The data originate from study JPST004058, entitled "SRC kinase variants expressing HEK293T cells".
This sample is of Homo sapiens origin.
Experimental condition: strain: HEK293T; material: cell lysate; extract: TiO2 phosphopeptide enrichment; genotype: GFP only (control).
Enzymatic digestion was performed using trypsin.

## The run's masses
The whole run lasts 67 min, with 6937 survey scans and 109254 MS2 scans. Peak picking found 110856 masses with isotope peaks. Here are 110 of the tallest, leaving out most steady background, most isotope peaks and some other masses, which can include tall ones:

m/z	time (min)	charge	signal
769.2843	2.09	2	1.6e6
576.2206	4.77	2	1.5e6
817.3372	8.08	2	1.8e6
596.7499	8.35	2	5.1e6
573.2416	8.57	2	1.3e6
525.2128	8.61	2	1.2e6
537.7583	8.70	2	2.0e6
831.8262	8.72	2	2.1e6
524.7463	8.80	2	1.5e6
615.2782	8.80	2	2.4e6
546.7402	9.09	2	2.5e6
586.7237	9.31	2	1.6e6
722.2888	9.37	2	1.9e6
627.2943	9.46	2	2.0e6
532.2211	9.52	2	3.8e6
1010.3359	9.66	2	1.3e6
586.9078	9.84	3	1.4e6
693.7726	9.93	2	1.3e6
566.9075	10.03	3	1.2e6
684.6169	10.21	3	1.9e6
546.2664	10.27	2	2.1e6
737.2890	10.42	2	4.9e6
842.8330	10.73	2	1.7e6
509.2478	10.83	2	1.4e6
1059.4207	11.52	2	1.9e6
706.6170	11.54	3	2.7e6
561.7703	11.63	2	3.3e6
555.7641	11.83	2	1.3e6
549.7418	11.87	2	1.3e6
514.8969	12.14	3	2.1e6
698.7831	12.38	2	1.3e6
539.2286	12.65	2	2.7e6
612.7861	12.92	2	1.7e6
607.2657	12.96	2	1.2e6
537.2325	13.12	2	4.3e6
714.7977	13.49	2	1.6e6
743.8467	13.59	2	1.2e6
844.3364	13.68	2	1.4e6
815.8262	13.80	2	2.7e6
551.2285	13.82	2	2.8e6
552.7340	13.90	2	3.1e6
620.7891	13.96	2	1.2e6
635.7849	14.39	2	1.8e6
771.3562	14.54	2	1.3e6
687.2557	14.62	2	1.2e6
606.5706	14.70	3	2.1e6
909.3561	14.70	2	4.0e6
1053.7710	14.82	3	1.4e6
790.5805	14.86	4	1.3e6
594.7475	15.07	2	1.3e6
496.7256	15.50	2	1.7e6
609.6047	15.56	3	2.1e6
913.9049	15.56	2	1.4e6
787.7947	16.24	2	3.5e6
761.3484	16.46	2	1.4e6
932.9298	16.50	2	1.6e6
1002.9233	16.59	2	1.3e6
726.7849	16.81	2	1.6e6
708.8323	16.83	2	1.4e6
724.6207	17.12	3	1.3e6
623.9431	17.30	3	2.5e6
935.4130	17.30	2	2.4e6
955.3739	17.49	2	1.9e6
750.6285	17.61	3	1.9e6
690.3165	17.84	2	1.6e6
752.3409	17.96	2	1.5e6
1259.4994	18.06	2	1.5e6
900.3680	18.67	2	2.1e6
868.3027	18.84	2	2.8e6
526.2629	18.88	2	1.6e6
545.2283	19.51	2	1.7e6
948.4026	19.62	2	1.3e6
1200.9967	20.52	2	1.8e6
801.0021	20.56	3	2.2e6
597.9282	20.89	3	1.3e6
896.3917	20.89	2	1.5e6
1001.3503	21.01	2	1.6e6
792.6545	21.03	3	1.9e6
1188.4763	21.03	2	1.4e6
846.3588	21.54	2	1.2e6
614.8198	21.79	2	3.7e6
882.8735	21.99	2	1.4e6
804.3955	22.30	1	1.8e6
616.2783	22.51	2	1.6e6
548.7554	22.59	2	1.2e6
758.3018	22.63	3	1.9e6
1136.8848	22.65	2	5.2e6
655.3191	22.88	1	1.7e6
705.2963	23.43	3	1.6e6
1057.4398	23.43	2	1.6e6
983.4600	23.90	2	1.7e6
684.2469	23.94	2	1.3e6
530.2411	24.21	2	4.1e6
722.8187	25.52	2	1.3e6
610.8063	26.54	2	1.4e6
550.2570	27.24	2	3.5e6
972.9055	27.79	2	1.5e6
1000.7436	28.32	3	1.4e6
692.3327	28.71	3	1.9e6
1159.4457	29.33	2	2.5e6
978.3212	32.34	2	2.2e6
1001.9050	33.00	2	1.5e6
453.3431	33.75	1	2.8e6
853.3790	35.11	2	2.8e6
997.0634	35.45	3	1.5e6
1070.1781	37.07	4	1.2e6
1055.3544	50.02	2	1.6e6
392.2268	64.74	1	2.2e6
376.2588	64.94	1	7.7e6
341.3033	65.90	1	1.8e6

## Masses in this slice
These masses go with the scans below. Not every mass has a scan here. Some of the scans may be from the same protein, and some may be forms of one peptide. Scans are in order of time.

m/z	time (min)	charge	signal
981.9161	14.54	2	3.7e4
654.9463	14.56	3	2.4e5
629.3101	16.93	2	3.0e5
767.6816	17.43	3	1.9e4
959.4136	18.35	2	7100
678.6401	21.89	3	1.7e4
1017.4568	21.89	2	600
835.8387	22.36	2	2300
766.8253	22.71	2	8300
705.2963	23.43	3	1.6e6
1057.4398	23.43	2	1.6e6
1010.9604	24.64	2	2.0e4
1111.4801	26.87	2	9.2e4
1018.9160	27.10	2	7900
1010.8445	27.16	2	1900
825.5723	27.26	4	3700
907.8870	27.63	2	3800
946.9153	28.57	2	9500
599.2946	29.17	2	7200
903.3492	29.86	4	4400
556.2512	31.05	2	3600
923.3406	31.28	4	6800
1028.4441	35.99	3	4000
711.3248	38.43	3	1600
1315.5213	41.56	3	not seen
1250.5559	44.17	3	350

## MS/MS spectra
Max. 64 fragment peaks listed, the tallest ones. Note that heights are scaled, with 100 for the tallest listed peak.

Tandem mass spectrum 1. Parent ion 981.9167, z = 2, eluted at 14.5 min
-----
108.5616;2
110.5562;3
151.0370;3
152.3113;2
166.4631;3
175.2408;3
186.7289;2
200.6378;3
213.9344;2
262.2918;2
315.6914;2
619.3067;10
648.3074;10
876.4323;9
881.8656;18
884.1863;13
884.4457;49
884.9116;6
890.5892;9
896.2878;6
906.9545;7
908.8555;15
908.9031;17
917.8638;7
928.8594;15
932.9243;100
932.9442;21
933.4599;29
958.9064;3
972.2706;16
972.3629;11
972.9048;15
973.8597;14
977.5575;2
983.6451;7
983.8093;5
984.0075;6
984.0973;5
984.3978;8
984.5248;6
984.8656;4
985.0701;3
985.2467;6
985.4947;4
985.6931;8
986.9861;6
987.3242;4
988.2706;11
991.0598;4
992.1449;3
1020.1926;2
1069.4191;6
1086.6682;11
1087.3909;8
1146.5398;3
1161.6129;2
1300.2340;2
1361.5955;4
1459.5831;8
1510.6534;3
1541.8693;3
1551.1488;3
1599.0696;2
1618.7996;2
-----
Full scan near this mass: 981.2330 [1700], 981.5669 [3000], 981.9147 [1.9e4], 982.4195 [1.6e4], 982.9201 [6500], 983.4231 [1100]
Fragment annotation: y7 at 876.4323; b14^2+ at 908.8555; p-H3PO4^2+ at 932.9243; b7 at 972.3629; p-H2O^2+ at 972.9048; b8 at 1087.3909
Interpretation: VRRPS[Phospho]ES[Phospho]DKEDELDK - very likely, 90%
Source protein: A-kinase anchor protein 12 (AKAP12, Q02952)

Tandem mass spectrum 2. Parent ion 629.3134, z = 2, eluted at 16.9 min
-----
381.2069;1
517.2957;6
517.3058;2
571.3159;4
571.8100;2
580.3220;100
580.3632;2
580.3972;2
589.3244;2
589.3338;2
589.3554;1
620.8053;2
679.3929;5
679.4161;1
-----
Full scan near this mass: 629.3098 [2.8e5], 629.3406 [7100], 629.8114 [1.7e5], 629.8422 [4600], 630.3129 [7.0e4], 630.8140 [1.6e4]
Fragment annotation: y9^2+ at 517.2957; p-H3PO4^2+ at 580.3220; p-NH3^2+ at 620.8053; y6 at 679.3929
Interpretation: GS[Phospho]PTRPNPPVR - toss-up, 60%
Source protein: Isoform LCRMP-4 of Dihydropyrimidinase-related protein 3 (DPYSL3, Q14195-2) (or a close relative), if the peptide is right

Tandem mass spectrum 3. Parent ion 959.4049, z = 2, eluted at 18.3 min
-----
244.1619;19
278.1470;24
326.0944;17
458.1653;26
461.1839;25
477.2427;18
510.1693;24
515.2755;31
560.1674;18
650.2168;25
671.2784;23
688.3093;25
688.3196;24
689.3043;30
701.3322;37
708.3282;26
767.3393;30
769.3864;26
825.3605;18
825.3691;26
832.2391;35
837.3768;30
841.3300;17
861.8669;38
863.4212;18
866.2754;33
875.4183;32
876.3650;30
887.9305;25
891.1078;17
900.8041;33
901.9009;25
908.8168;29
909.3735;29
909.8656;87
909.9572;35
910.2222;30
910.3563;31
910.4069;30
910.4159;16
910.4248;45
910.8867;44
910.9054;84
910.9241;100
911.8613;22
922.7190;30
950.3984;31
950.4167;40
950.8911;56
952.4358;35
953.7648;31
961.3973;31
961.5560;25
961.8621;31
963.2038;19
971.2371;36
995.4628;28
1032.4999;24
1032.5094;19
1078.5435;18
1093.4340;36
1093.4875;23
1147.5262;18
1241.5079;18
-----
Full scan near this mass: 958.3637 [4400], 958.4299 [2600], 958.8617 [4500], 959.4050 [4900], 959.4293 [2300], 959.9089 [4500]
Fragment annotation: b6-NH3 at 671.2784; b6 at 688.3093; y6 at 701.3322; b7 at 825.3691; p-H3PO4^2+ at 910.4159; p-H2O^2+ at 950.3984; p-NH3^2+ at 950.8911; y9-H3PO4 at 995.4628; y9 at 1093.4340
Interpretation: NSC[Carbamidomethyl]NVLHPQS[Phospho]PNNSNR - toss-up, 60%
Source protein: Probable helicase senataxin (SETX, Q7Z333), if the peptide is right

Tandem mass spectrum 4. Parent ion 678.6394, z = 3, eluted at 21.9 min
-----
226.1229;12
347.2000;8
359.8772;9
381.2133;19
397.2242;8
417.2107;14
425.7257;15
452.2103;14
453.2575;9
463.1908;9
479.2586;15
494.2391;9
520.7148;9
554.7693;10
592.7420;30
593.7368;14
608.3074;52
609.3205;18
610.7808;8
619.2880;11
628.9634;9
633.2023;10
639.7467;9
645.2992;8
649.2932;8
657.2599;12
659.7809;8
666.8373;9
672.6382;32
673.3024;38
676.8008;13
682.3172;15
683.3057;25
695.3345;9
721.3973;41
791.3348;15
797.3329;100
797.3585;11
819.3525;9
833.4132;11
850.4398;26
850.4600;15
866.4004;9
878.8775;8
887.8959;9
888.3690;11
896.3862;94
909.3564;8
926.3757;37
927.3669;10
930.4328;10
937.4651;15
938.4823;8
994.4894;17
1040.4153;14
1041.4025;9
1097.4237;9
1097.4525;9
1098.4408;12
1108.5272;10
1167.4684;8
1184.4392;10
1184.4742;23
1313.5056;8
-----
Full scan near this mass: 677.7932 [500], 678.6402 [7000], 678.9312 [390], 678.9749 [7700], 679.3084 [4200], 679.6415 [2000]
Fragment annotation: b2-NH3 at 226.1229; y3 at 381.2133; b4 at 397.2242; b8-NH3^2+ at 417.2107; b8^2+ at 425.7257; int(PGPNI) at 479.2586; y9^2+ at 520.7148; b11^2+ at 554.7693; y11^2+ at 592.7420; b6 at 608.3074; b12-NH3^2+ at 610.7808; b12^2+ at 619.2880; y12^2+ at 657.2599; p-H2O^3+ at 672.6382; b13^2+ at 676.8008; y6 at 682.3172; b7 at 721.3973; y7 at 797.3329; y15^2+ at 819.3525; b8-NH3 at 833.4132; b8 at 850.4398; y17^2+ at 896.3862; y8-NH3 at 909.3564; y8 at 926.3757; b9 at 937.4651; b10 at 994.4894; y9 at 1040.4153; y10 at 1097.4525; b11 at 1108.5272; y11 at 1184.4742; y12 at 1313.5056
Interpretation: NKPGPNIESGNEDDDASFK - near certain, 99%
Source protein: Eukaryotic translation initiation factor 5B (EIF5B, O60841)

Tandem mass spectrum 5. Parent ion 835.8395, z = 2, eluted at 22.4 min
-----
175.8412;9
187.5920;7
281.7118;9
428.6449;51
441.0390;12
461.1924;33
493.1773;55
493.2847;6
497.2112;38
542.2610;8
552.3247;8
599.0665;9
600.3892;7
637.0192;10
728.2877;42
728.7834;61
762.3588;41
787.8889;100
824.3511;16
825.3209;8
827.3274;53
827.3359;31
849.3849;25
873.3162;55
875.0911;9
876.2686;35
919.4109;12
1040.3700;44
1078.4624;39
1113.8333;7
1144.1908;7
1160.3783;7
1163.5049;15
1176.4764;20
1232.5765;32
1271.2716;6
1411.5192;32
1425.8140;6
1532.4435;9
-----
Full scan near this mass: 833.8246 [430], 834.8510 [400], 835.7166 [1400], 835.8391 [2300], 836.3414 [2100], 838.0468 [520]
Fragment annotation: y12^2+ at 728.2877; y12^2+ isotope at 728.7834; y6 at 762.3588; p-NH3^2+ at 827.3274; y7 at 849.3849; y9 at 1078.4624; y10-NH3 at 1176.4764
Interpretation: QSFDDNDSEELEDK - very likely, 90%
Source protein: Eukaryotic translation initiation factor 5B (EIF5B, O60841)

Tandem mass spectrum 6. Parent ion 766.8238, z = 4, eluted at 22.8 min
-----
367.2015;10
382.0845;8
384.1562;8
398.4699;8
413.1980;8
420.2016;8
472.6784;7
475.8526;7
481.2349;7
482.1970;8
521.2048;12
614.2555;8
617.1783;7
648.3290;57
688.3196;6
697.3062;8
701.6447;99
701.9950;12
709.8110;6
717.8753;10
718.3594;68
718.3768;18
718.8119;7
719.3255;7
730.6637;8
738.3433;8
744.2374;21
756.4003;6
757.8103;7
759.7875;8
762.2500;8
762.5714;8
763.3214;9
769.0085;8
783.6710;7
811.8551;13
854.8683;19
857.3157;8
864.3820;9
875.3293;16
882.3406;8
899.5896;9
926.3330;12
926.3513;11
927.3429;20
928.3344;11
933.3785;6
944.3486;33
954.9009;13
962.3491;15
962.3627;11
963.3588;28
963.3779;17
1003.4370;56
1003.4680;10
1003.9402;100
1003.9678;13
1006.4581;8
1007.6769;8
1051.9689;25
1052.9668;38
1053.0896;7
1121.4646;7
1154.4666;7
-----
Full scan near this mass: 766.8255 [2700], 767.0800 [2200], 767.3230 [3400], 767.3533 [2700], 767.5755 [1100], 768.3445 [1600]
Fragment annotation: b8-H2O^2+ at 472.6784; b9-H2O^2+ at 521.2048; b11^2+ at 614.2555; y19^3+ at 701.6447; y12-H2O^2+ at 709.8110; y12^2+ at 718.8119; y20^3+ at 730.6637; b6-H2O at 744.2374; b6 at 762.2500; p-NH3^4+ at 762.5714; y15^2+ at 854.8683; b7-H2O at 857.3157; b8-H3PO4 at 864.3820; b7 at 875.3293; b8-H2O at 944.3486; y17^2+ at 954.9009; b8 at 962.3627; y18^2+ at 1003.4370; y18^2+ isotope at 1003.9402; y19^2+ at 1051.9689
Interpretation: EQS[Phospho]HAEISPPAESGQAVEEC[Carbamidomethyl]KEEGEEK - very likely, 90%
Source protein: A-kinase anchor protein 12 (AKAP12, Q02952)

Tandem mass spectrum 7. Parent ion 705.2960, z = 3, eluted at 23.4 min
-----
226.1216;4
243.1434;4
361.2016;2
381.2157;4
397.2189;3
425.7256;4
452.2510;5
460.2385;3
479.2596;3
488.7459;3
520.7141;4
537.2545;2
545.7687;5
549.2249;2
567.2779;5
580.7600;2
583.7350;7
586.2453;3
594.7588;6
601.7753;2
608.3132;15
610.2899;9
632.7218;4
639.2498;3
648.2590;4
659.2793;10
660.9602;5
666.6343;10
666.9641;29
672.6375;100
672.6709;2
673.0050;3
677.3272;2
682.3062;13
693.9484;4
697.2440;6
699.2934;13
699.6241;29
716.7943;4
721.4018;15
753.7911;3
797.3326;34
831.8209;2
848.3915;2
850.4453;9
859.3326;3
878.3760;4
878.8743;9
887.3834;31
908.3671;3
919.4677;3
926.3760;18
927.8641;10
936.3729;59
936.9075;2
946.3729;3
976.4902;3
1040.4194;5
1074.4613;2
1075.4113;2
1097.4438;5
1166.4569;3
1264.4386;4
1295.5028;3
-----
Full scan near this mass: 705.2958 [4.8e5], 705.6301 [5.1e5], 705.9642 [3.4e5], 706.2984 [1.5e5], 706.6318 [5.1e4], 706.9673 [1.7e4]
Against scan 4, the neutral mass is about 79.97 Da heavier. The peaks in common include that scan's b8^2+, y3, y6, y7, y8, y9, y9^2+ and y10. Moved by the same mass, divided by the ion's charge: that scan's b10 to 1074.4613, b11^2+ to 594.7588, b12^2+ to 659.2793, b13^2+ to 716.7943, y11 to 1264.4386.
Fragment annotation: b2-NH3 at 226.1216; b2 at 243.1434; b7^2+ at 361.2016; y3 at 381.2157; b4 at 397.2189; b8^2+ at 425.7256; y4 at 452.2510; b9-H3PO4^2+ at 460.2385; int(PGPNI) at 479.2596; b10-H3PO4^2+ at 488.7459; y9^2+ at 520.7141; b11-H3PO4^2+ at 545.7687; y10^2+ at 549.2249; y5 at 567.2779; y11-H3PO4^2+ at 583.7350; b11-NH3^2+ at 586.2453; b11^2+ at 594.7588; b6 at 608.3132; b12-H3PO4^2+ at 610.2899; y11^2+ at 632.7218; y12-H3PO4^2+ at 648.2590; b12^2+ at 659.2793; p-H3PO4^3+ at 672.6375; y6 at 682.3062; y12^2+ at 697.2440; p-H2O^3+ at 699.2934; p-NH3^3+ at 699.6241; b13^2+ at 716.7943; b7 at 721.4018; y13^2+ at 753.7911; y7 at 797.3326; b15^2+ at 831.8209; b8 at 850.4453; y15^2+ at 859.3326; y17-H3PO4^2+ at 887.3834; y8-H2O at 908.3671; b9-H3PO4 at 919.4677; y8 at 926.3760; y17-NH3^2+ at 927.8641; y17^2+ at 936.3729; b10-H3PO4 at 976.4902; y9 at 1040.4194; b10 at 1074.4613; y10 at 1097.4438; y11-H3PO4 at 1166.4569; y11 at 1264.4386; y12-H3PO4 at 1295.5028
Interpretation: NKPGPNIES[Phospho]GNEDDDASFK - near certain, 99%
Source protein: Eukaryotic translation initiation factor 5B (EIF5B, O60841)

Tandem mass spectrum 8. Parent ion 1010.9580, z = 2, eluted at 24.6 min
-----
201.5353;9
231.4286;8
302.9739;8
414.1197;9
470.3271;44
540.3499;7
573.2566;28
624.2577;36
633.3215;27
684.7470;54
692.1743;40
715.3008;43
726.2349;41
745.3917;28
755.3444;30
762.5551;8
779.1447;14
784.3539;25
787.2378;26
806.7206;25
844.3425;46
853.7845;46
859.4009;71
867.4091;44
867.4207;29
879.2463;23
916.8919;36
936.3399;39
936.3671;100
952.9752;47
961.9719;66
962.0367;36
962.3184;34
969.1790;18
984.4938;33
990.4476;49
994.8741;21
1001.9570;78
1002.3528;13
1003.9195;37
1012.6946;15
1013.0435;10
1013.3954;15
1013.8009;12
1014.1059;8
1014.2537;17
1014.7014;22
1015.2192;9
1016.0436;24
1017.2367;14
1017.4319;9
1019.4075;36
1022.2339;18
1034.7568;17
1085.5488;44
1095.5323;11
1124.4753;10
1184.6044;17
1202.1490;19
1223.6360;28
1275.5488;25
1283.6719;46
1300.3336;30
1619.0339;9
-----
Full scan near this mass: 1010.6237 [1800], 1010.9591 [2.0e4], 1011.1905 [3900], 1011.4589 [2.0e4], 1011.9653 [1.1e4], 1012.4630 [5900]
Fragment annotation: b6 at 573.2566; y16^2+ at 867.4091; b9 at 936.3671; p-H3PO4^2+ at 961.9719; y9 at 984.4938; p-H2O^2+ at 1001.9570; b10-H2O at 1019.4075; y10 at 1085.5488; y11 at 1184.6044
Interpretation: SAESPTS[Phospho]PVTSETGSTFKK - toss-up, 50% or S[Phospho]AESPTSPVTSETGSTFKK - long shot, 25% or SAESPT[Phospho]SPVTSETGSTFKK - long shot, 5% or SAES[Phospho]PTSPVTSETGSTFKK - long shot, 5%
The doubt is over which residue is modified.
Source protein: A-kinase anchor protein 12 (AKAP12, Q02952)

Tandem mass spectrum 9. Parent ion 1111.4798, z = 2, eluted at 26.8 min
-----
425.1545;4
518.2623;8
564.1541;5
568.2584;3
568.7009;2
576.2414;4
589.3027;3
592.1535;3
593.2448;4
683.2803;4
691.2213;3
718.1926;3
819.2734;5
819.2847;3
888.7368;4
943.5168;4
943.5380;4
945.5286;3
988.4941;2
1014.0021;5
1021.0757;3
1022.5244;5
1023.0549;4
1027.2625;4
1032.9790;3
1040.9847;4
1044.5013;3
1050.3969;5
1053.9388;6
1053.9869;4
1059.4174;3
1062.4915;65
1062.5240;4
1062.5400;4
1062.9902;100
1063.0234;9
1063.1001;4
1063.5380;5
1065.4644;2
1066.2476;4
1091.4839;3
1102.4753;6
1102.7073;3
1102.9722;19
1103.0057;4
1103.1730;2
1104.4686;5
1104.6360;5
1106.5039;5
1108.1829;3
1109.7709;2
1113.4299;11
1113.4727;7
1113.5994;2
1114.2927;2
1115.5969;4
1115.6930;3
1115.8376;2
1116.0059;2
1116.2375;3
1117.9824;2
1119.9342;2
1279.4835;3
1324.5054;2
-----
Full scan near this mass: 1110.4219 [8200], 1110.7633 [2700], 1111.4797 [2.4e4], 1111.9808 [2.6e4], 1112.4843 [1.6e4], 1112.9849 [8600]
Fragment annotation: b3 at 425.1545; y5 at 518.2623; a4 at 564.1541; y6 at 589.3027; b4 at 592.1535; b5-H3PO4 at 593.2448; b5 at 691.2213; b6 at 819.2847; y9 at 943.5380; p-H3PO4^2+ at 1062.4915; p-H3PO4^2+ isotope at 1062.9902; p-H2O^2+ at 1102.4753; p-NH3^2+ at 1102.9722
Interpretation: S[Phospho]RTS[Phospho]VQTEDDQLIAGQSAR - toss-up, 60% or S[Phospho]RT[Phospho]SVQTEDDQLIAGQSAR - long shot, 20% or SRT[Phospho]S[Phospho]VQTEDDQLIAGQSAR - long shot, 10%
The doubt is over which residue is modified.
Source protein: Catenin alpha-1 (CTNNA1, P35221) (or a close relative)

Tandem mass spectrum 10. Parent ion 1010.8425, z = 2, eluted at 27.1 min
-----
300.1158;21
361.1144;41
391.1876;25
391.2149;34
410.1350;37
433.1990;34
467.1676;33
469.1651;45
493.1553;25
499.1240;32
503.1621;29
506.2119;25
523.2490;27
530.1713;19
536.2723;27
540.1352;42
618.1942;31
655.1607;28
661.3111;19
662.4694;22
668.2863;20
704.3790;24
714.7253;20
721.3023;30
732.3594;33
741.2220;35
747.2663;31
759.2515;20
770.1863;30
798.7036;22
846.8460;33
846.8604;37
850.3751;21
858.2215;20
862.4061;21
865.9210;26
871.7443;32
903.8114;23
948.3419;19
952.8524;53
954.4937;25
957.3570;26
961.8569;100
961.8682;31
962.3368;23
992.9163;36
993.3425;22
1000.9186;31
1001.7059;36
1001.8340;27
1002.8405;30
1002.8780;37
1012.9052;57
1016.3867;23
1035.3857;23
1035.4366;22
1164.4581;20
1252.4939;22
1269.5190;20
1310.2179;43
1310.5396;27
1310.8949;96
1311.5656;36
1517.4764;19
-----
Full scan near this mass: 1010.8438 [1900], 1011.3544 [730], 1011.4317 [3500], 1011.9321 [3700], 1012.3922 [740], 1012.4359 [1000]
Fragment annotation: y3 at 391.1876; y4 at 506.2119; b4 at 540.1352; b5 at 655.1607; b7-H3PO4 at 759.2515; b6 at 770.1863; p-H3PO4^2+ at 961.8569; p-H2O^2+ at 1001.8340; y8 at 1035.4366; y9 at 1164.4581
Interpretation: S[Phospho]ENEDDSEWEDVDDEK - very likely, 85%
Source protein: Protein LTV1 homolog (LTV1, Q96GA3)

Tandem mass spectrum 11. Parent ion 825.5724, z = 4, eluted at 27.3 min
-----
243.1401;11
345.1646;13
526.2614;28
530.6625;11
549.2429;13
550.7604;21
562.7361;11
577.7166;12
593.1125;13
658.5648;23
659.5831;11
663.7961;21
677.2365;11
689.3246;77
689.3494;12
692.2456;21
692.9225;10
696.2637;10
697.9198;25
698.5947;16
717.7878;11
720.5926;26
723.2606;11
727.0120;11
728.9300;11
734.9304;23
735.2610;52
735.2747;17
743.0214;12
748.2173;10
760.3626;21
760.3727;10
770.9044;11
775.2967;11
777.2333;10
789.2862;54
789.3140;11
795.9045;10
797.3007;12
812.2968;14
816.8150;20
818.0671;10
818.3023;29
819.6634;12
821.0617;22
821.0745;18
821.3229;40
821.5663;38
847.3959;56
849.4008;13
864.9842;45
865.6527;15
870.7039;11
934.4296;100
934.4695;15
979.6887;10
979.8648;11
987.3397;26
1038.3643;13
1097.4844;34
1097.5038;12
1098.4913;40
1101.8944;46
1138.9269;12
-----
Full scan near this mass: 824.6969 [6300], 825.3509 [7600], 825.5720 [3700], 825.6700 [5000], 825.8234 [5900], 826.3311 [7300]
Fragment annotation: y5^2+ at 345.1646; y4 at 526.2614; y9^2+ at 549.2429; b15^3+ at 658.5648; y11^2+ at 663.7961; y5 at 689.3246; b16^3+ at 692.2456; b17^3+ at 734.9304; b17^3+ isotope at 735.2610; y6 at 760.3626; b18^3+ at 789.2862; b19^3+ at 818.3023; p-H2O^4+ at 821.0745; p-NH3^4+ at 821.3229; p-NH3^4+ isotope at 821.5663; y7 at 847.3959; y8 at 934.4296; b23^3+ at 979.6887; b15^2+ at 987.3397; y9 at 1097.4844; y9 isotope at 1098.4913; b17^2+ at 1101.8944
Interpretation: S[Phospho]RS[Phospho]HSDNDRPNC[Carbamidomethyl]SWNTQYSSAYYTSR - long shot, 20% or S[Phospho]RSHS[Phospho]DNDRPNC[Carbamidomethyl]SWNTQYSSAYYTSR - long shot, 15% or S[Phospho]RSHSDNDRPNC[Carbamidomethyl]S[Phospho]WNTQYSSAYYTSR - long shot, 15% or SRS[Phospho]HSDNDRPNC[Carbamidomethyl]S[Phospho]WNTQYSSAYYTSR - long shot, 15%
The doubt is over which residue is modified.
Source protein: Isoform 3 of Serine/arginine-rich splicing factor 10 (SRSF10, O75494-3), if the peptide is right

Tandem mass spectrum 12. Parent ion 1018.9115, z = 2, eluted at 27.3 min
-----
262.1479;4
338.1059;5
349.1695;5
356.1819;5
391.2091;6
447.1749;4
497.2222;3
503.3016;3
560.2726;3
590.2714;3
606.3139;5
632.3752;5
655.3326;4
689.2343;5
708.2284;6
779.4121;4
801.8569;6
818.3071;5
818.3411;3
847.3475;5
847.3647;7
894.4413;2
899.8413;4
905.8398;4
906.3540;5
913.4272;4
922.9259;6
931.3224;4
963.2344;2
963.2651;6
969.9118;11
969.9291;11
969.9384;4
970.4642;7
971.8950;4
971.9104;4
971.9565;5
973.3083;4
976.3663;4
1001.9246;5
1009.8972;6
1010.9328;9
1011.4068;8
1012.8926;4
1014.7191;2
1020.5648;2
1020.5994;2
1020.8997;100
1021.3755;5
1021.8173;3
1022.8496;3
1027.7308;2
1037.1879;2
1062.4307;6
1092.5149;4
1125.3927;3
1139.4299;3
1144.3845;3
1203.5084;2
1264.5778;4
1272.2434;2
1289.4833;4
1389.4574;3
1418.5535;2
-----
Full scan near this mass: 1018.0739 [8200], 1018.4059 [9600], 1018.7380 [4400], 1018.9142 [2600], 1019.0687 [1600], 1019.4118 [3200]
Fragment annotation: y2 at 262.1479; y4 at 503.3016; y6 at 779.4121; y14^2+ at 818.3071; b9 at 847.3475; y7 at 894.4413; p-H3PO4^2+ at 969.9118; b10 at 976.3663; p-H2O^2+ at 1009.8972; y9-H3PO4 at 1092.5149; b11-H2O at 1125.3927; b13-H3PO4 at 1289.4833
Interpretation: INSSGESGDES[Phospho]DEFLQSR - likely, 65% or INSSGES[Phospho]GDESDEFLQSR - long shot, 15%
The doubt is over which residue is modified.
Source protein: Eukaryotic translation initiation factor 5B (EIF5B, O60841)

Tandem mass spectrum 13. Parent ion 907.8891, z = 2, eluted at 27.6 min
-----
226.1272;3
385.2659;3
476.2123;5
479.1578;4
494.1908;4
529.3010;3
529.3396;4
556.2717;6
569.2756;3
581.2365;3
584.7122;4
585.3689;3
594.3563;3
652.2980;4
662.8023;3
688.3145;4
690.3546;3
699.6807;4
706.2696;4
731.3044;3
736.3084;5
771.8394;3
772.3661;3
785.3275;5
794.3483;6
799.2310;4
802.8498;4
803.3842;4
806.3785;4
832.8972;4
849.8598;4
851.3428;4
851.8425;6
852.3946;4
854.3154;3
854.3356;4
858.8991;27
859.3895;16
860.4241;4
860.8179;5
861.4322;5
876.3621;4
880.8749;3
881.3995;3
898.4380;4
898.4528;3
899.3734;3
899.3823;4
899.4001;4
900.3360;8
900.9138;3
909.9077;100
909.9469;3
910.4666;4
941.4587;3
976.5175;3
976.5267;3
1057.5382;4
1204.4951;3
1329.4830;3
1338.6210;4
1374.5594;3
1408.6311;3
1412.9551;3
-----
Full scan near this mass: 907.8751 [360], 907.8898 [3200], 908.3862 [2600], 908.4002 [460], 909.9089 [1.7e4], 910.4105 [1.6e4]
Fragment annotation: y5 at 529.3010; b7 at 688.3145; y16^2+ at 851.3428; y16^2+ isotope at 851.8425; p-H3PO4^2+ at 858.8991; b9 at 876.3621; y9-H3PO4 at 898.4380; p-NH3^2+ at 899.3734
Interpretation: LPSSSSEMGS[Phospho]QDGSPLR - toss-up, 55% or LPSSSSEMGSQDGS[Phospho]PLR - long shot, 35%
The doubt is over which residue is modified.
Source protein: Glutathione hydrolase 7 (GGT7, Q9UJ14)

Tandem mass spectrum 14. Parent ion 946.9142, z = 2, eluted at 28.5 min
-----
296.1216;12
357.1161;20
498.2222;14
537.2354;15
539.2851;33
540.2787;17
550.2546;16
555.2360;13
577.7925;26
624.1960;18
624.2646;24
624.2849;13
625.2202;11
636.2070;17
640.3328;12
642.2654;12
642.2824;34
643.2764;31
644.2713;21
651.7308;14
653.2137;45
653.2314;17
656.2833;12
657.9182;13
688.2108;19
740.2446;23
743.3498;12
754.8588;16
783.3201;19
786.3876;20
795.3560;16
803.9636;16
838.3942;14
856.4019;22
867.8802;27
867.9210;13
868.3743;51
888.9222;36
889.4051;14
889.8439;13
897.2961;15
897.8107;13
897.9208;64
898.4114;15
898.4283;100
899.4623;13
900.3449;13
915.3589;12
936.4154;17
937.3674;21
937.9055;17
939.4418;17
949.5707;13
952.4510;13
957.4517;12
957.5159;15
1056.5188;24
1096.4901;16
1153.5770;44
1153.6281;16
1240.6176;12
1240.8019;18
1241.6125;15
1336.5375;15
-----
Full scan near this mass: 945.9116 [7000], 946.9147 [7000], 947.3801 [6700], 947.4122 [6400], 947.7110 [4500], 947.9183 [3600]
Fragment annotation: y5 at 539.2851; b6-H3PO4 at 555.2360; a6 at 625.2202; y6 at 640.3328; b7-H3PO4 at 642.2654; b6 at 653.2137; b7 at 740.2446; b9-H3PO4 at 838.3942; y8 at 856.4019; y16^2+ at 867.8802; y16^2+ isotope at 868.3743; p-H3PO4^2+ at 897.9208; p-H3PO4^2+ isotope at 898.4283; p-H2O^2+ at 937.9055; b10-H3PO4 at 939.4418; y9 at 957.4517; y10 at 1056.5188; y11 at 1153.5770; y12 at 1240.6176; y12 isotope at 1241.6125; b13-H2O at 1336.5375
Interpretation: SAES[Phospho]PTSPVTSETGSTFK - likely, 75% or S[Phospho]AESPTSPVTSETGSTFK - long shot, 10%
The doubt is over which residue is modified.
Source protein: A-kinase anchor protein 12 (AKAP12, Q02952)

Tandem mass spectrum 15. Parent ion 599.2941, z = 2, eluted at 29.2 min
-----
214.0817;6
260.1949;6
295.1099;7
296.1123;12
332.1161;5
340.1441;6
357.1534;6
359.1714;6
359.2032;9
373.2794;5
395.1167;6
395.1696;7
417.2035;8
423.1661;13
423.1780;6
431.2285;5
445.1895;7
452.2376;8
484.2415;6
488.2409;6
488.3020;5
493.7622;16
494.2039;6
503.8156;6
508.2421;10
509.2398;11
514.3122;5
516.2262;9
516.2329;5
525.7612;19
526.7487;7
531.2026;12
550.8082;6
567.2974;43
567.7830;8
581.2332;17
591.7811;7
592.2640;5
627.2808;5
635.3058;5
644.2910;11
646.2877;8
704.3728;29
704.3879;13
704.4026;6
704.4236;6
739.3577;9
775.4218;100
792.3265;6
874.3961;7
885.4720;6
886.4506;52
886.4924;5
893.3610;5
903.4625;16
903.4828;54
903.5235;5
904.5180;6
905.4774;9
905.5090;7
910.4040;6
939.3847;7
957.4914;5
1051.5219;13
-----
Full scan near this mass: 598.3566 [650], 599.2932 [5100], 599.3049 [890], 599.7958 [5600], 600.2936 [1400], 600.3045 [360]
Fragment annotation: y2 at 260.1949; b2 at 295.1099; b3-CH4SO at 359.1714; y3 at 373.2794; a3 at 395.1696; b3 at 423.1661; int(SEDL) at 445.1895; y8^2+ at 452.2376; y4 at 488.3020; y9-CH4SO^2+ at 493.7622; b4 at 494.2039; y9^2+ at 525.7612; b5 at 581.2332; y6 at 704.3879; y7 at 775.4218; y8-H2O at 885.4720; y8-NH3 at 886.4506; y8 at 903.4828
Interpretation: FM[Oxidation]QASEDLLK - near certain, 99%
Source protein: a variant or close relative of Nucleoside diphosphate kinase B (NME2, P22392)

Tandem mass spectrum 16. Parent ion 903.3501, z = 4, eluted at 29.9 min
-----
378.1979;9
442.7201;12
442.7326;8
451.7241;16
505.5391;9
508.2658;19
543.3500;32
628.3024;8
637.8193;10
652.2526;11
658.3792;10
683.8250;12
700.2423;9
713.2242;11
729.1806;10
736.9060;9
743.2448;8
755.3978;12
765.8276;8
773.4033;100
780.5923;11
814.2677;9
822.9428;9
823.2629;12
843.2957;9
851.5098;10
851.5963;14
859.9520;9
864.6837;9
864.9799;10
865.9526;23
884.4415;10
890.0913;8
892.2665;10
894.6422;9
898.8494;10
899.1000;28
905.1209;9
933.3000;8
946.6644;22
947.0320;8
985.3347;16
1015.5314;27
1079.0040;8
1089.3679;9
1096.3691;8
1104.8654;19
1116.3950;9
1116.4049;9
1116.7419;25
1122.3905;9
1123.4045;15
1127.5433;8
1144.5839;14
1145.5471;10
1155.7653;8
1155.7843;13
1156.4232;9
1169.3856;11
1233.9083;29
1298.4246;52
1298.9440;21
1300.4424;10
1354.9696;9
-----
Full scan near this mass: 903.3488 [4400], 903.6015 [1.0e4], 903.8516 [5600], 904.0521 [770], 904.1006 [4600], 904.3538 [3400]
Fragment annotation: y7-H2O^2+ at 378.1979; y8-H2O^2+ at 442.7201; y8^2+ at 451.7241; y9^2+ at 508.2658; y5 at 543.3500; y11-H2O^2+ at 628.3024; y6 at 658.3792; b18^3+ at 736.9060; y7-H2O at 755.3978; y7 at 773.4033; b20^3+ at 822.9428; b21^3+ at 865.9526; y8-H2O at 884.4415; p-H2O^4+ at 898.8494; p-NH3^4+ at 899.1000; b23^3+ at 946.6644; y9 at 1015.5314; b27^3+ at 1089.3679; b18^2+ at 1104.8654; b28^3+ at 1122.3905; y10-NH3 at 1127.5433; y10 at 1144.5839; b19^2+ at 1169.3856; b20^2+ at 1233.9083; b21^2+ at 1298.4246; b22^2+ at 1354.9696
Interpretation: VDEEDSDEESHHDEMS[Phospho]EQEEELEDDPTVVK - long shot, 35% or VDEEDS[Phospho]DEESHHDEMSEQEEELEDDPTVVK - long shot, 30% or VDEEDSDEES[Phospho]HHDEMSEQEEELEDDPTVVK - long shot, 25%
The doubt is over which residue is modified.
Source protein: Mitochondrial transcription rescue factor 1 (MTRES1, Q9P0P8)

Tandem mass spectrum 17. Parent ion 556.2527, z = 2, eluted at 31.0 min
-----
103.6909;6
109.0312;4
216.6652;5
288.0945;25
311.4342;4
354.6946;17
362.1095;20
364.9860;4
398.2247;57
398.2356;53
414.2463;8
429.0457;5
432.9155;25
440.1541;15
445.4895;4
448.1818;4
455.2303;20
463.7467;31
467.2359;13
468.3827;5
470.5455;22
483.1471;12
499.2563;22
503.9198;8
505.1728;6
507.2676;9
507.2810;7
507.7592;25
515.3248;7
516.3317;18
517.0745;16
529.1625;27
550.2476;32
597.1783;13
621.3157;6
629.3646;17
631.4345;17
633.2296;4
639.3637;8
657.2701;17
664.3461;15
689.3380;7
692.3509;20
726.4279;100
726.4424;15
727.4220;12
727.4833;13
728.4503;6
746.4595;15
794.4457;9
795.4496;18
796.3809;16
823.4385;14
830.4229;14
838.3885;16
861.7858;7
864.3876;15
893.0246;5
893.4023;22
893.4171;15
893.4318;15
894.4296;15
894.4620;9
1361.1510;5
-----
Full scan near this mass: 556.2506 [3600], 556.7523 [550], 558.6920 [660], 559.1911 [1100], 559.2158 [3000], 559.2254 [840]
Fragment annotation: b3-H3PO4 at 288.0945; y7-H3PO4^2+ at 398.2247; y8-H3PO4^2+ at 463.7467; p-H3PO4^2+ at 507.2676; y4 at 515.3248; b5 at 597.1783; y5 at 629.3646; y6 at 726.4279; y7-H3PO4 at 795.4496; y7 at 893.4171
Interpretation: SMS[Phospho]PNLLNR - near certain, 98%
Source protein: Meiosis regulator and mRNA stability factor 1 (MARF1, Q9Y4F3)

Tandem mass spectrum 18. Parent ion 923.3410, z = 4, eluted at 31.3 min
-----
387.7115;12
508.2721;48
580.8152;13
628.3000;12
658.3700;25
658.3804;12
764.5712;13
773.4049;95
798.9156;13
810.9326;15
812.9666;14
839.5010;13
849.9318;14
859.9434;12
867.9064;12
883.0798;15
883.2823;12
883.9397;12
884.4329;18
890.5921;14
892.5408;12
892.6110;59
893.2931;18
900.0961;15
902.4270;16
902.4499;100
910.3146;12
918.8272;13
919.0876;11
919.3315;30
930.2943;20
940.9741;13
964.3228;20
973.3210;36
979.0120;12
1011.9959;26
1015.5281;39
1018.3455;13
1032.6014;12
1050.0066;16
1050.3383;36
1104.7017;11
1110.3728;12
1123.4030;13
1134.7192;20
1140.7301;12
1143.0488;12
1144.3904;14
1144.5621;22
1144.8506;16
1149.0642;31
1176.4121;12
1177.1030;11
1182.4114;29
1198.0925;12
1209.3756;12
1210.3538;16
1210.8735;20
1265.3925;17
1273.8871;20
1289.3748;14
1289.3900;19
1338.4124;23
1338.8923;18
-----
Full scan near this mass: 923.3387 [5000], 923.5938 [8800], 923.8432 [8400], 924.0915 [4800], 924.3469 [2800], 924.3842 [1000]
Fragment annotation: y9^2+ at 508.2721; y11-H2O^2+ at 628.3000; y6 at 658.3804; y7 at 773.4049; y8-H2O at 884.4329; b21^3+ at 892.6110; y8 at 902.4499; p-NH3^4+ at 919.0876; b8 at 919.3315; b23^3+ at 973.3210; y9 at 1015.5281; b25^3+ at 1050.0066; b25^3+ isotope at 1050.3383; b18^2+ at 1144.8506; b28^3+ at 1149.0642; b19^2+ at 1209.3756; b20-NH3^2+ at 1265.3925; b20^2+ at 1273.8871; b21^2+ at 1338.4124
Interpretation: VDEEDSDEES[Phospho]HHDEMS[Phospho]EQEEELEDDPTVVK - long shot, 35% or VDEEDS[Phospho]DEESHHDEMS[Phospho]EQEEELEDDPTVVK - long shot, 30% or VDEEDS[Phospho]DEES[Phospho]HHDEMSEQEEELEDDPTVVK - long shot, 20%
The doubt is over which residue is modified.
Source protein: Mitochondrial transcription rescue factor 1 (MTRES1, Q9P0P8)

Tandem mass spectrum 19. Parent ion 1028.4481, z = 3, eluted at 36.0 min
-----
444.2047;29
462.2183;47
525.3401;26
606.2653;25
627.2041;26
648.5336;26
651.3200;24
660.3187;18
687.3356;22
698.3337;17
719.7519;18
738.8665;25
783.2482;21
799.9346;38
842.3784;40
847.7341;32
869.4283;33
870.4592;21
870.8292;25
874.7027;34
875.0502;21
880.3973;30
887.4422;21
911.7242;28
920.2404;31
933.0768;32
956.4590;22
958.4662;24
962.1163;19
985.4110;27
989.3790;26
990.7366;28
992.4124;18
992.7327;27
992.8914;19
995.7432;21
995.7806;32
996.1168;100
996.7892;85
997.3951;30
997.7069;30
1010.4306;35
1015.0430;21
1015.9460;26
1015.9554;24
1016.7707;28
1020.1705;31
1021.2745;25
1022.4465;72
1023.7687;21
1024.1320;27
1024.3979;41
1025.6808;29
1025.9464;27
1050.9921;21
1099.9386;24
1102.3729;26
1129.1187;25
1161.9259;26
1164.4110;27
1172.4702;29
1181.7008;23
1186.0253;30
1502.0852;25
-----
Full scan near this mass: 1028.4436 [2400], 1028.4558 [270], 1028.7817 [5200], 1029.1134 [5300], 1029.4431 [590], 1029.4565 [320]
Fragment annotation: b5-H2O at 444.2047; b5 at 462.2183; y6 at 660.3187; b8 at 687.3356; y13^2+ at 738.8665; b10-H2O at 869.4283; y8 at 870.4592; b10 at 887.4422; b11-H3PO4 at 956.4590; y28^3+ at 990.7366; p-H3PO4^3+ at 995.7806; p-H3PO4^3+ isotope at 996.1168; p-H2O^3+ at 1022.4465
Interpretation: LSSSSPGATVS[Phospho]PS[Phospho]SSDAEYDKLPDADLAR - long shot, 15% or LSSSSPGATVS[Phospho]PSSS[Phospho]DAEYDKLPDADLAR - long shot, 15% or LSSSSPGATVS[Phospho]PSS[Phospho]SDAEYDKLPDADLAR - long shot, 15% or LSSSSPGATVSPSS[Phospho]S[Phospho]DAEYDKLPDADLAR - long shot, 10%
The doubt is over which residue is modified.
Source protein: Nuclear receptor coactivator 7 (NCOA7, Q8NI08), if the peptide is right

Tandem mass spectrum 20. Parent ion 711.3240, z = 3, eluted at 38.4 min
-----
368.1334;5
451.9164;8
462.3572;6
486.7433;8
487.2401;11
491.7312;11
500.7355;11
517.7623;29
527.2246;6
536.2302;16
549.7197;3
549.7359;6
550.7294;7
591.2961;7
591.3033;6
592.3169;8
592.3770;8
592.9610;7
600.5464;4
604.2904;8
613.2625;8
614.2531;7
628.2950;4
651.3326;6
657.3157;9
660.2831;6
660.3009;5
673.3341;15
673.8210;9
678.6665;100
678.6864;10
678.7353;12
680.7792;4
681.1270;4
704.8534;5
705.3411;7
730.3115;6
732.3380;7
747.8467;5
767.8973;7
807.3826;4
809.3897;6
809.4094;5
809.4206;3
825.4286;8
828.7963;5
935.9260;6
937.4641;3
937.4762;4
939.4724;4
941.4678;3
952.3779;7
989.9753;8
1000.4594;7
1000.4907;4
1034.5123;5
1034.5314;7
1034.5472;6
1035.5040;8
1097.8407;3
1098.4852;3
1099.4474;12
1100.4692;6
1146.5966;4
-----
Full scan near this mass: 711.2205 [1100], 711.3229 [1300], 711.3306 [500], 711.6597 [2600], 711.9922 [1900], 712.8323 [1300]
Fragment annotation: b9-H3PO4^2+ at 500.7355; y10^2+ at 517.7623; b9^2+ at 549.7359; y11^2+ at 591.2961; b6-H3PO4 at 628.2950; y5 at 651.3326; p-H3PO4^3+ at 678.6665; y6-NH3 at 705.3411; y14^2+ at 767.8973; y7 at 809.4094; b17^2+ at 935.9260; y9 at 937.4641; y17^2+ at 939.4724; b9-H3PO4 at 1000.4594; y10 at 1034.5123
Interpretation: S[Phospho]SLDDKPQFPGASAEFIDK - toss-up, 60% or SS[Phospho]LDDKPQFPGASAEFIDK - toss-up, 40%
The doubt is over which residue is modified.
Source protein: 2-oxoisovalerate dehydrogenase subunit alpha, mitochondrial (BCKDHA, P12694)

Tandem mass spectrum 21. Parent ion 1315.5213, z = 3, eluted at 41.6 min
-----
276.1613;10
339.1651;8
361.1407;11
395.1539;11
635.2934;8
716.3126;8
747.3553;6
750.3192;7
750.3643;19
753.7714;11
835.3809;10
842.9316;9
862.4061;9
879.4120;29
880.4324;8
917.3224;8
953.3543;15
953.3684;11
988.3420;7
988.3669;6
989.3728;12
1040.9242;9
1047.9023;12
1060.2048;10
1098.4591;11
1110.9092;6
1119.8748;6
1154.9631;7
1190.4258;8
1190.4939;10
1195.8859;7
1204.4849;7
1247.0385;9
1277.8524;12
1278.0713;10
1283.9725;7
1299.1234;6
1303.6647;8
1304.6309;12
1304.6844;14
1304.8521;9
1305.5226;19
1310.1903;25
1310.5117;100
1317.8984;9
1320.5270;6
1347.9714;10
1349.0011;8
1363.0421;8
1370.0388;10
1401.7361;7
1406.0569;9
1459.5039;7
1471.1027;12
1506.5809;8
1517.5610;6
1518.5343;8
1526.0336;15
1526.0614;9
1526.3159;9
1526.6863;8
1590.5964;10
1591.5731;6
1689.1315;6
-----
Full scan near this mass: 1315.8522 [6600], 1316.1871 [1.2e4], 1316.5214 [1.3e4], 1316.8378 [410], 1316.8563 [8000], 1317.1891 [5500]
Fragment annotation: y5 at 635.2934; y6 at 750.3192; b7 at 750.3643; b8 at 879.4120; y7 at 917.3224; y8 at 988.3420; y17-NH3^2+ at 988.3669
Interpretation: EETPPPVEPEEEEDTEDAGLDDWEAM[Oxidation]AS[Phospho]DEETEK - toss-up, 60%
Source protein: Eukaryotic translation initiation factor 5B (EIF5B, O60841), if the peptide is right

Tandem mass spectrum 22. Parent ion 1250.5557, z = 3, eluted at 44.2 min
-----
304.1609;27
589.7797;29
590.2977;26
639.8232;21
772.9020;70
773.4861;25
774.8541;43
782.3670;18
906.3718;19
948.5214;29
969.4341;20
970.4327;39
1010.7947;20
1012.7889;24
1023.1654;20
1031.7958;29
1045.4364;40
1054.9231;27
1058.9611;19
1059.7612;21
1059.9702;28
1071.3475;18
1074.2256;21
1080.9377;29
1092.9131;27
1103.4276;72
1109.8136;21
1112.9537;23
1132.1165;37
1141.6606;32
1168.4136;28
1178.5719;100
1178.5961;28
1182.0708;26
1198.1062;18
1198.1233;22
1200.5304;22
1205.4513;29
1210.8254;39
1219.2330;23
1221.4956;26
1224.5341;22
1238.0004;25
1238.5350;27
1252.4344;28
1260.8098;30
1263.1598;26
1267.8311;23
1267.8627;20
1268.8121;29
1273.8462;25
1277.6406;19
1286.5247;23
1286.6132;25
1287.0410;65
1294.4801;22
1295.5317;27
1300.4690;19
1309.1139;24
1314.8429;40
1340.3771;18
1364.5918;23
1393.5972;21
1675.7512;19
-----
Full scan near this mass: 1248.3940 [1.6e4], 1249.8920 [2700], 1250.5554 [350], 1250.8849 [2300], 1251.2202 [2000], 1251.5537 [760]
Fragment annotation: y2 at 304.1609; y10^2+ at 589.7797; y14^2+ at 772.9020; b7 at 782.3670; y10 at 1178.5719; y11 at 1277.6406
Interpretation: QEQAPVEDAGPTGANEDDS[Phospho]DVPAVVPLSEYDAVER - long shot, 30% or QEQAPVEDAGPT[Phospho]GANEDDSDVPAVVPLSEYDAVER - long shot, 25%
The doubt is over which residue is modified.
Source protein: A-kinase anchor protein 12 (AKAP12, Q02952), if the peptide is right

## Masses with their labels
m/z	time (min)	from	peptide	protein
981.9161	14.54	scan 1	VRRPS[Phospho]ES[Phospho]DKEDELDK	AKAP12
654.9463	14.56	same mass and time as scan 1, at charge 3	VRRPS[Phospho]ES[Phospho]DKEDELDK	AKAP12
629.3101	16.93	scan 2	GS[Phospho]PTRPNPPVR (uncertain)	DPYSL3 (or a close relative), if the peptide is right
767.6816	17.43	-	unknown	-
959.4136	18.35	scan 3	NSC[Carbamidomethyl]NVLHPQS[Phospho]PNNSNR (uncertain)	SETX, if the peptide is right
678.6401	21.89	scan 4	NKPGPNIESGNEDDDASFK	EIF5B
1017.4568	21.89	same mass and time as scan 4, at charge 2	NKPGPNIESGNEDDDASFK	EIF5B
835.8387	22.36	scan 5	QSFDDNDSEELEDK	EIF5B
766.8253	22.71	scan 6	EQS[Phospho]HAEISPPAESGQAVEEC[Carbamidomethyl]KEEGEEK	AKAP12
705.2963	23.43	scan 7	NKPGPNIES[Phospho]GNEDDDASFK	EIF5B
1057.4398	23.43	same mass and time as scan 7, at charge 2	NKPGPNIES[Phospho]GNEDDDASFK	EIF5B
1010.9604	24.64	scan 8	SAESPTS[Phospho]PVTSETGSTFKK (site uncertain)	AKAP12
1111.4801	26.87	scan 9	S[Phospho]RTS[Phospho]VQTEDDQLIAGQSAR (site uncertain)	CTNNA1 (or a close relative)
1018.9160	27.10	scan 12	INSSGESGDES[Phospho]DEFLQSR (site uncertain)	EIF5B
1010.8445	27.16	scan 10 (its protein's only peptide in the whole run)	S[Phospho]ENEDDSEWEDVDDEK	LTV1 (rests on one peptide)
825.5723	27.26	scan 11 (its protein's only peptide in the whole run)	S[Phospho]RS[Phospho]HSDNDRPNC[Carbamidomethyl]SWNTQYSSAYYTSR (only a guess)	SRSF10, if the peptide is right (rests on one peptide)
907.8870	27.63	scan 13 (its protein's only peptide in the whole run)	LPSSSSEMGS[Phospho]QDGSPLR (site uncertain)	GGT7 (rests on one peptide)
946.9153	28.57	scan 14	SAES[Phospho]PTSPVTSETGSTFK (site uncertain)	AKAP12
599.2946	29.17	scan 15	FM[Oxidation]QASEDLLK	a variant or close relative of NME2
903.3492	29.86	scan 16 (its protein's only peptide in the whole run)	VDEEDSDEESHHDEMS[Phospho]EQEEELEDDPTVVK (site uncertain)	MTRES1 (rests on one peptide)
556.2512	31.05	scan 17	SMS[Phospho]PNLLNR	MARF1
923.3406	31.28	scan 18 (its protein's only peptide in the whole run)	VDEEDSDEES[Phospho]HHDEMS[Phospho]EQEEELEDDPTVVK (site uncertain)	MTRES1 (rests on one peptide)
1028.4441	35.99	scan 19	LSSSSPGATVS[Phospho]PS[Phospho]SSDAEYDKLPDADLAR (only a guess)	NCOA7, if the peptide is right
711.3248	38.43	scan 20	S[Phospho]SLDDKPQFPGASAEFIDK (site uncertain)	BCKDHA
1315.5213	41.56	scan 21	EETPPPVEPEEEEDTEDAGLDDWEAM[Oxidation]AS[Phospho]DEETEK (uncertain)	EIF5B, if the peptide is right
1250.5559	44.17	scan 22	QEQAPVEDAGPTGANEDDS[Phospho]DVPAVVPLSEYDAVER (only a guess)	AKAP12, if the peptide is right

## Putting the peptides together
- Scans 1, 6, 8 and 14: 4 peptides of A-kinase anchor protein 12 (AKAP12, Q02952). These scans cover residues 246-272, 280-298 and 623-637 of its 1782 residues. Scan 22 may belong here too.
- Scans 4, 5, 7 and 12: 3 peptides of Eukaryotic translation initiation factor 5B (EIF5B, O60841). These scans cover residues 106-119, 180-197 and 206-224 of its 1220 residues. Scan 21 may belong here too.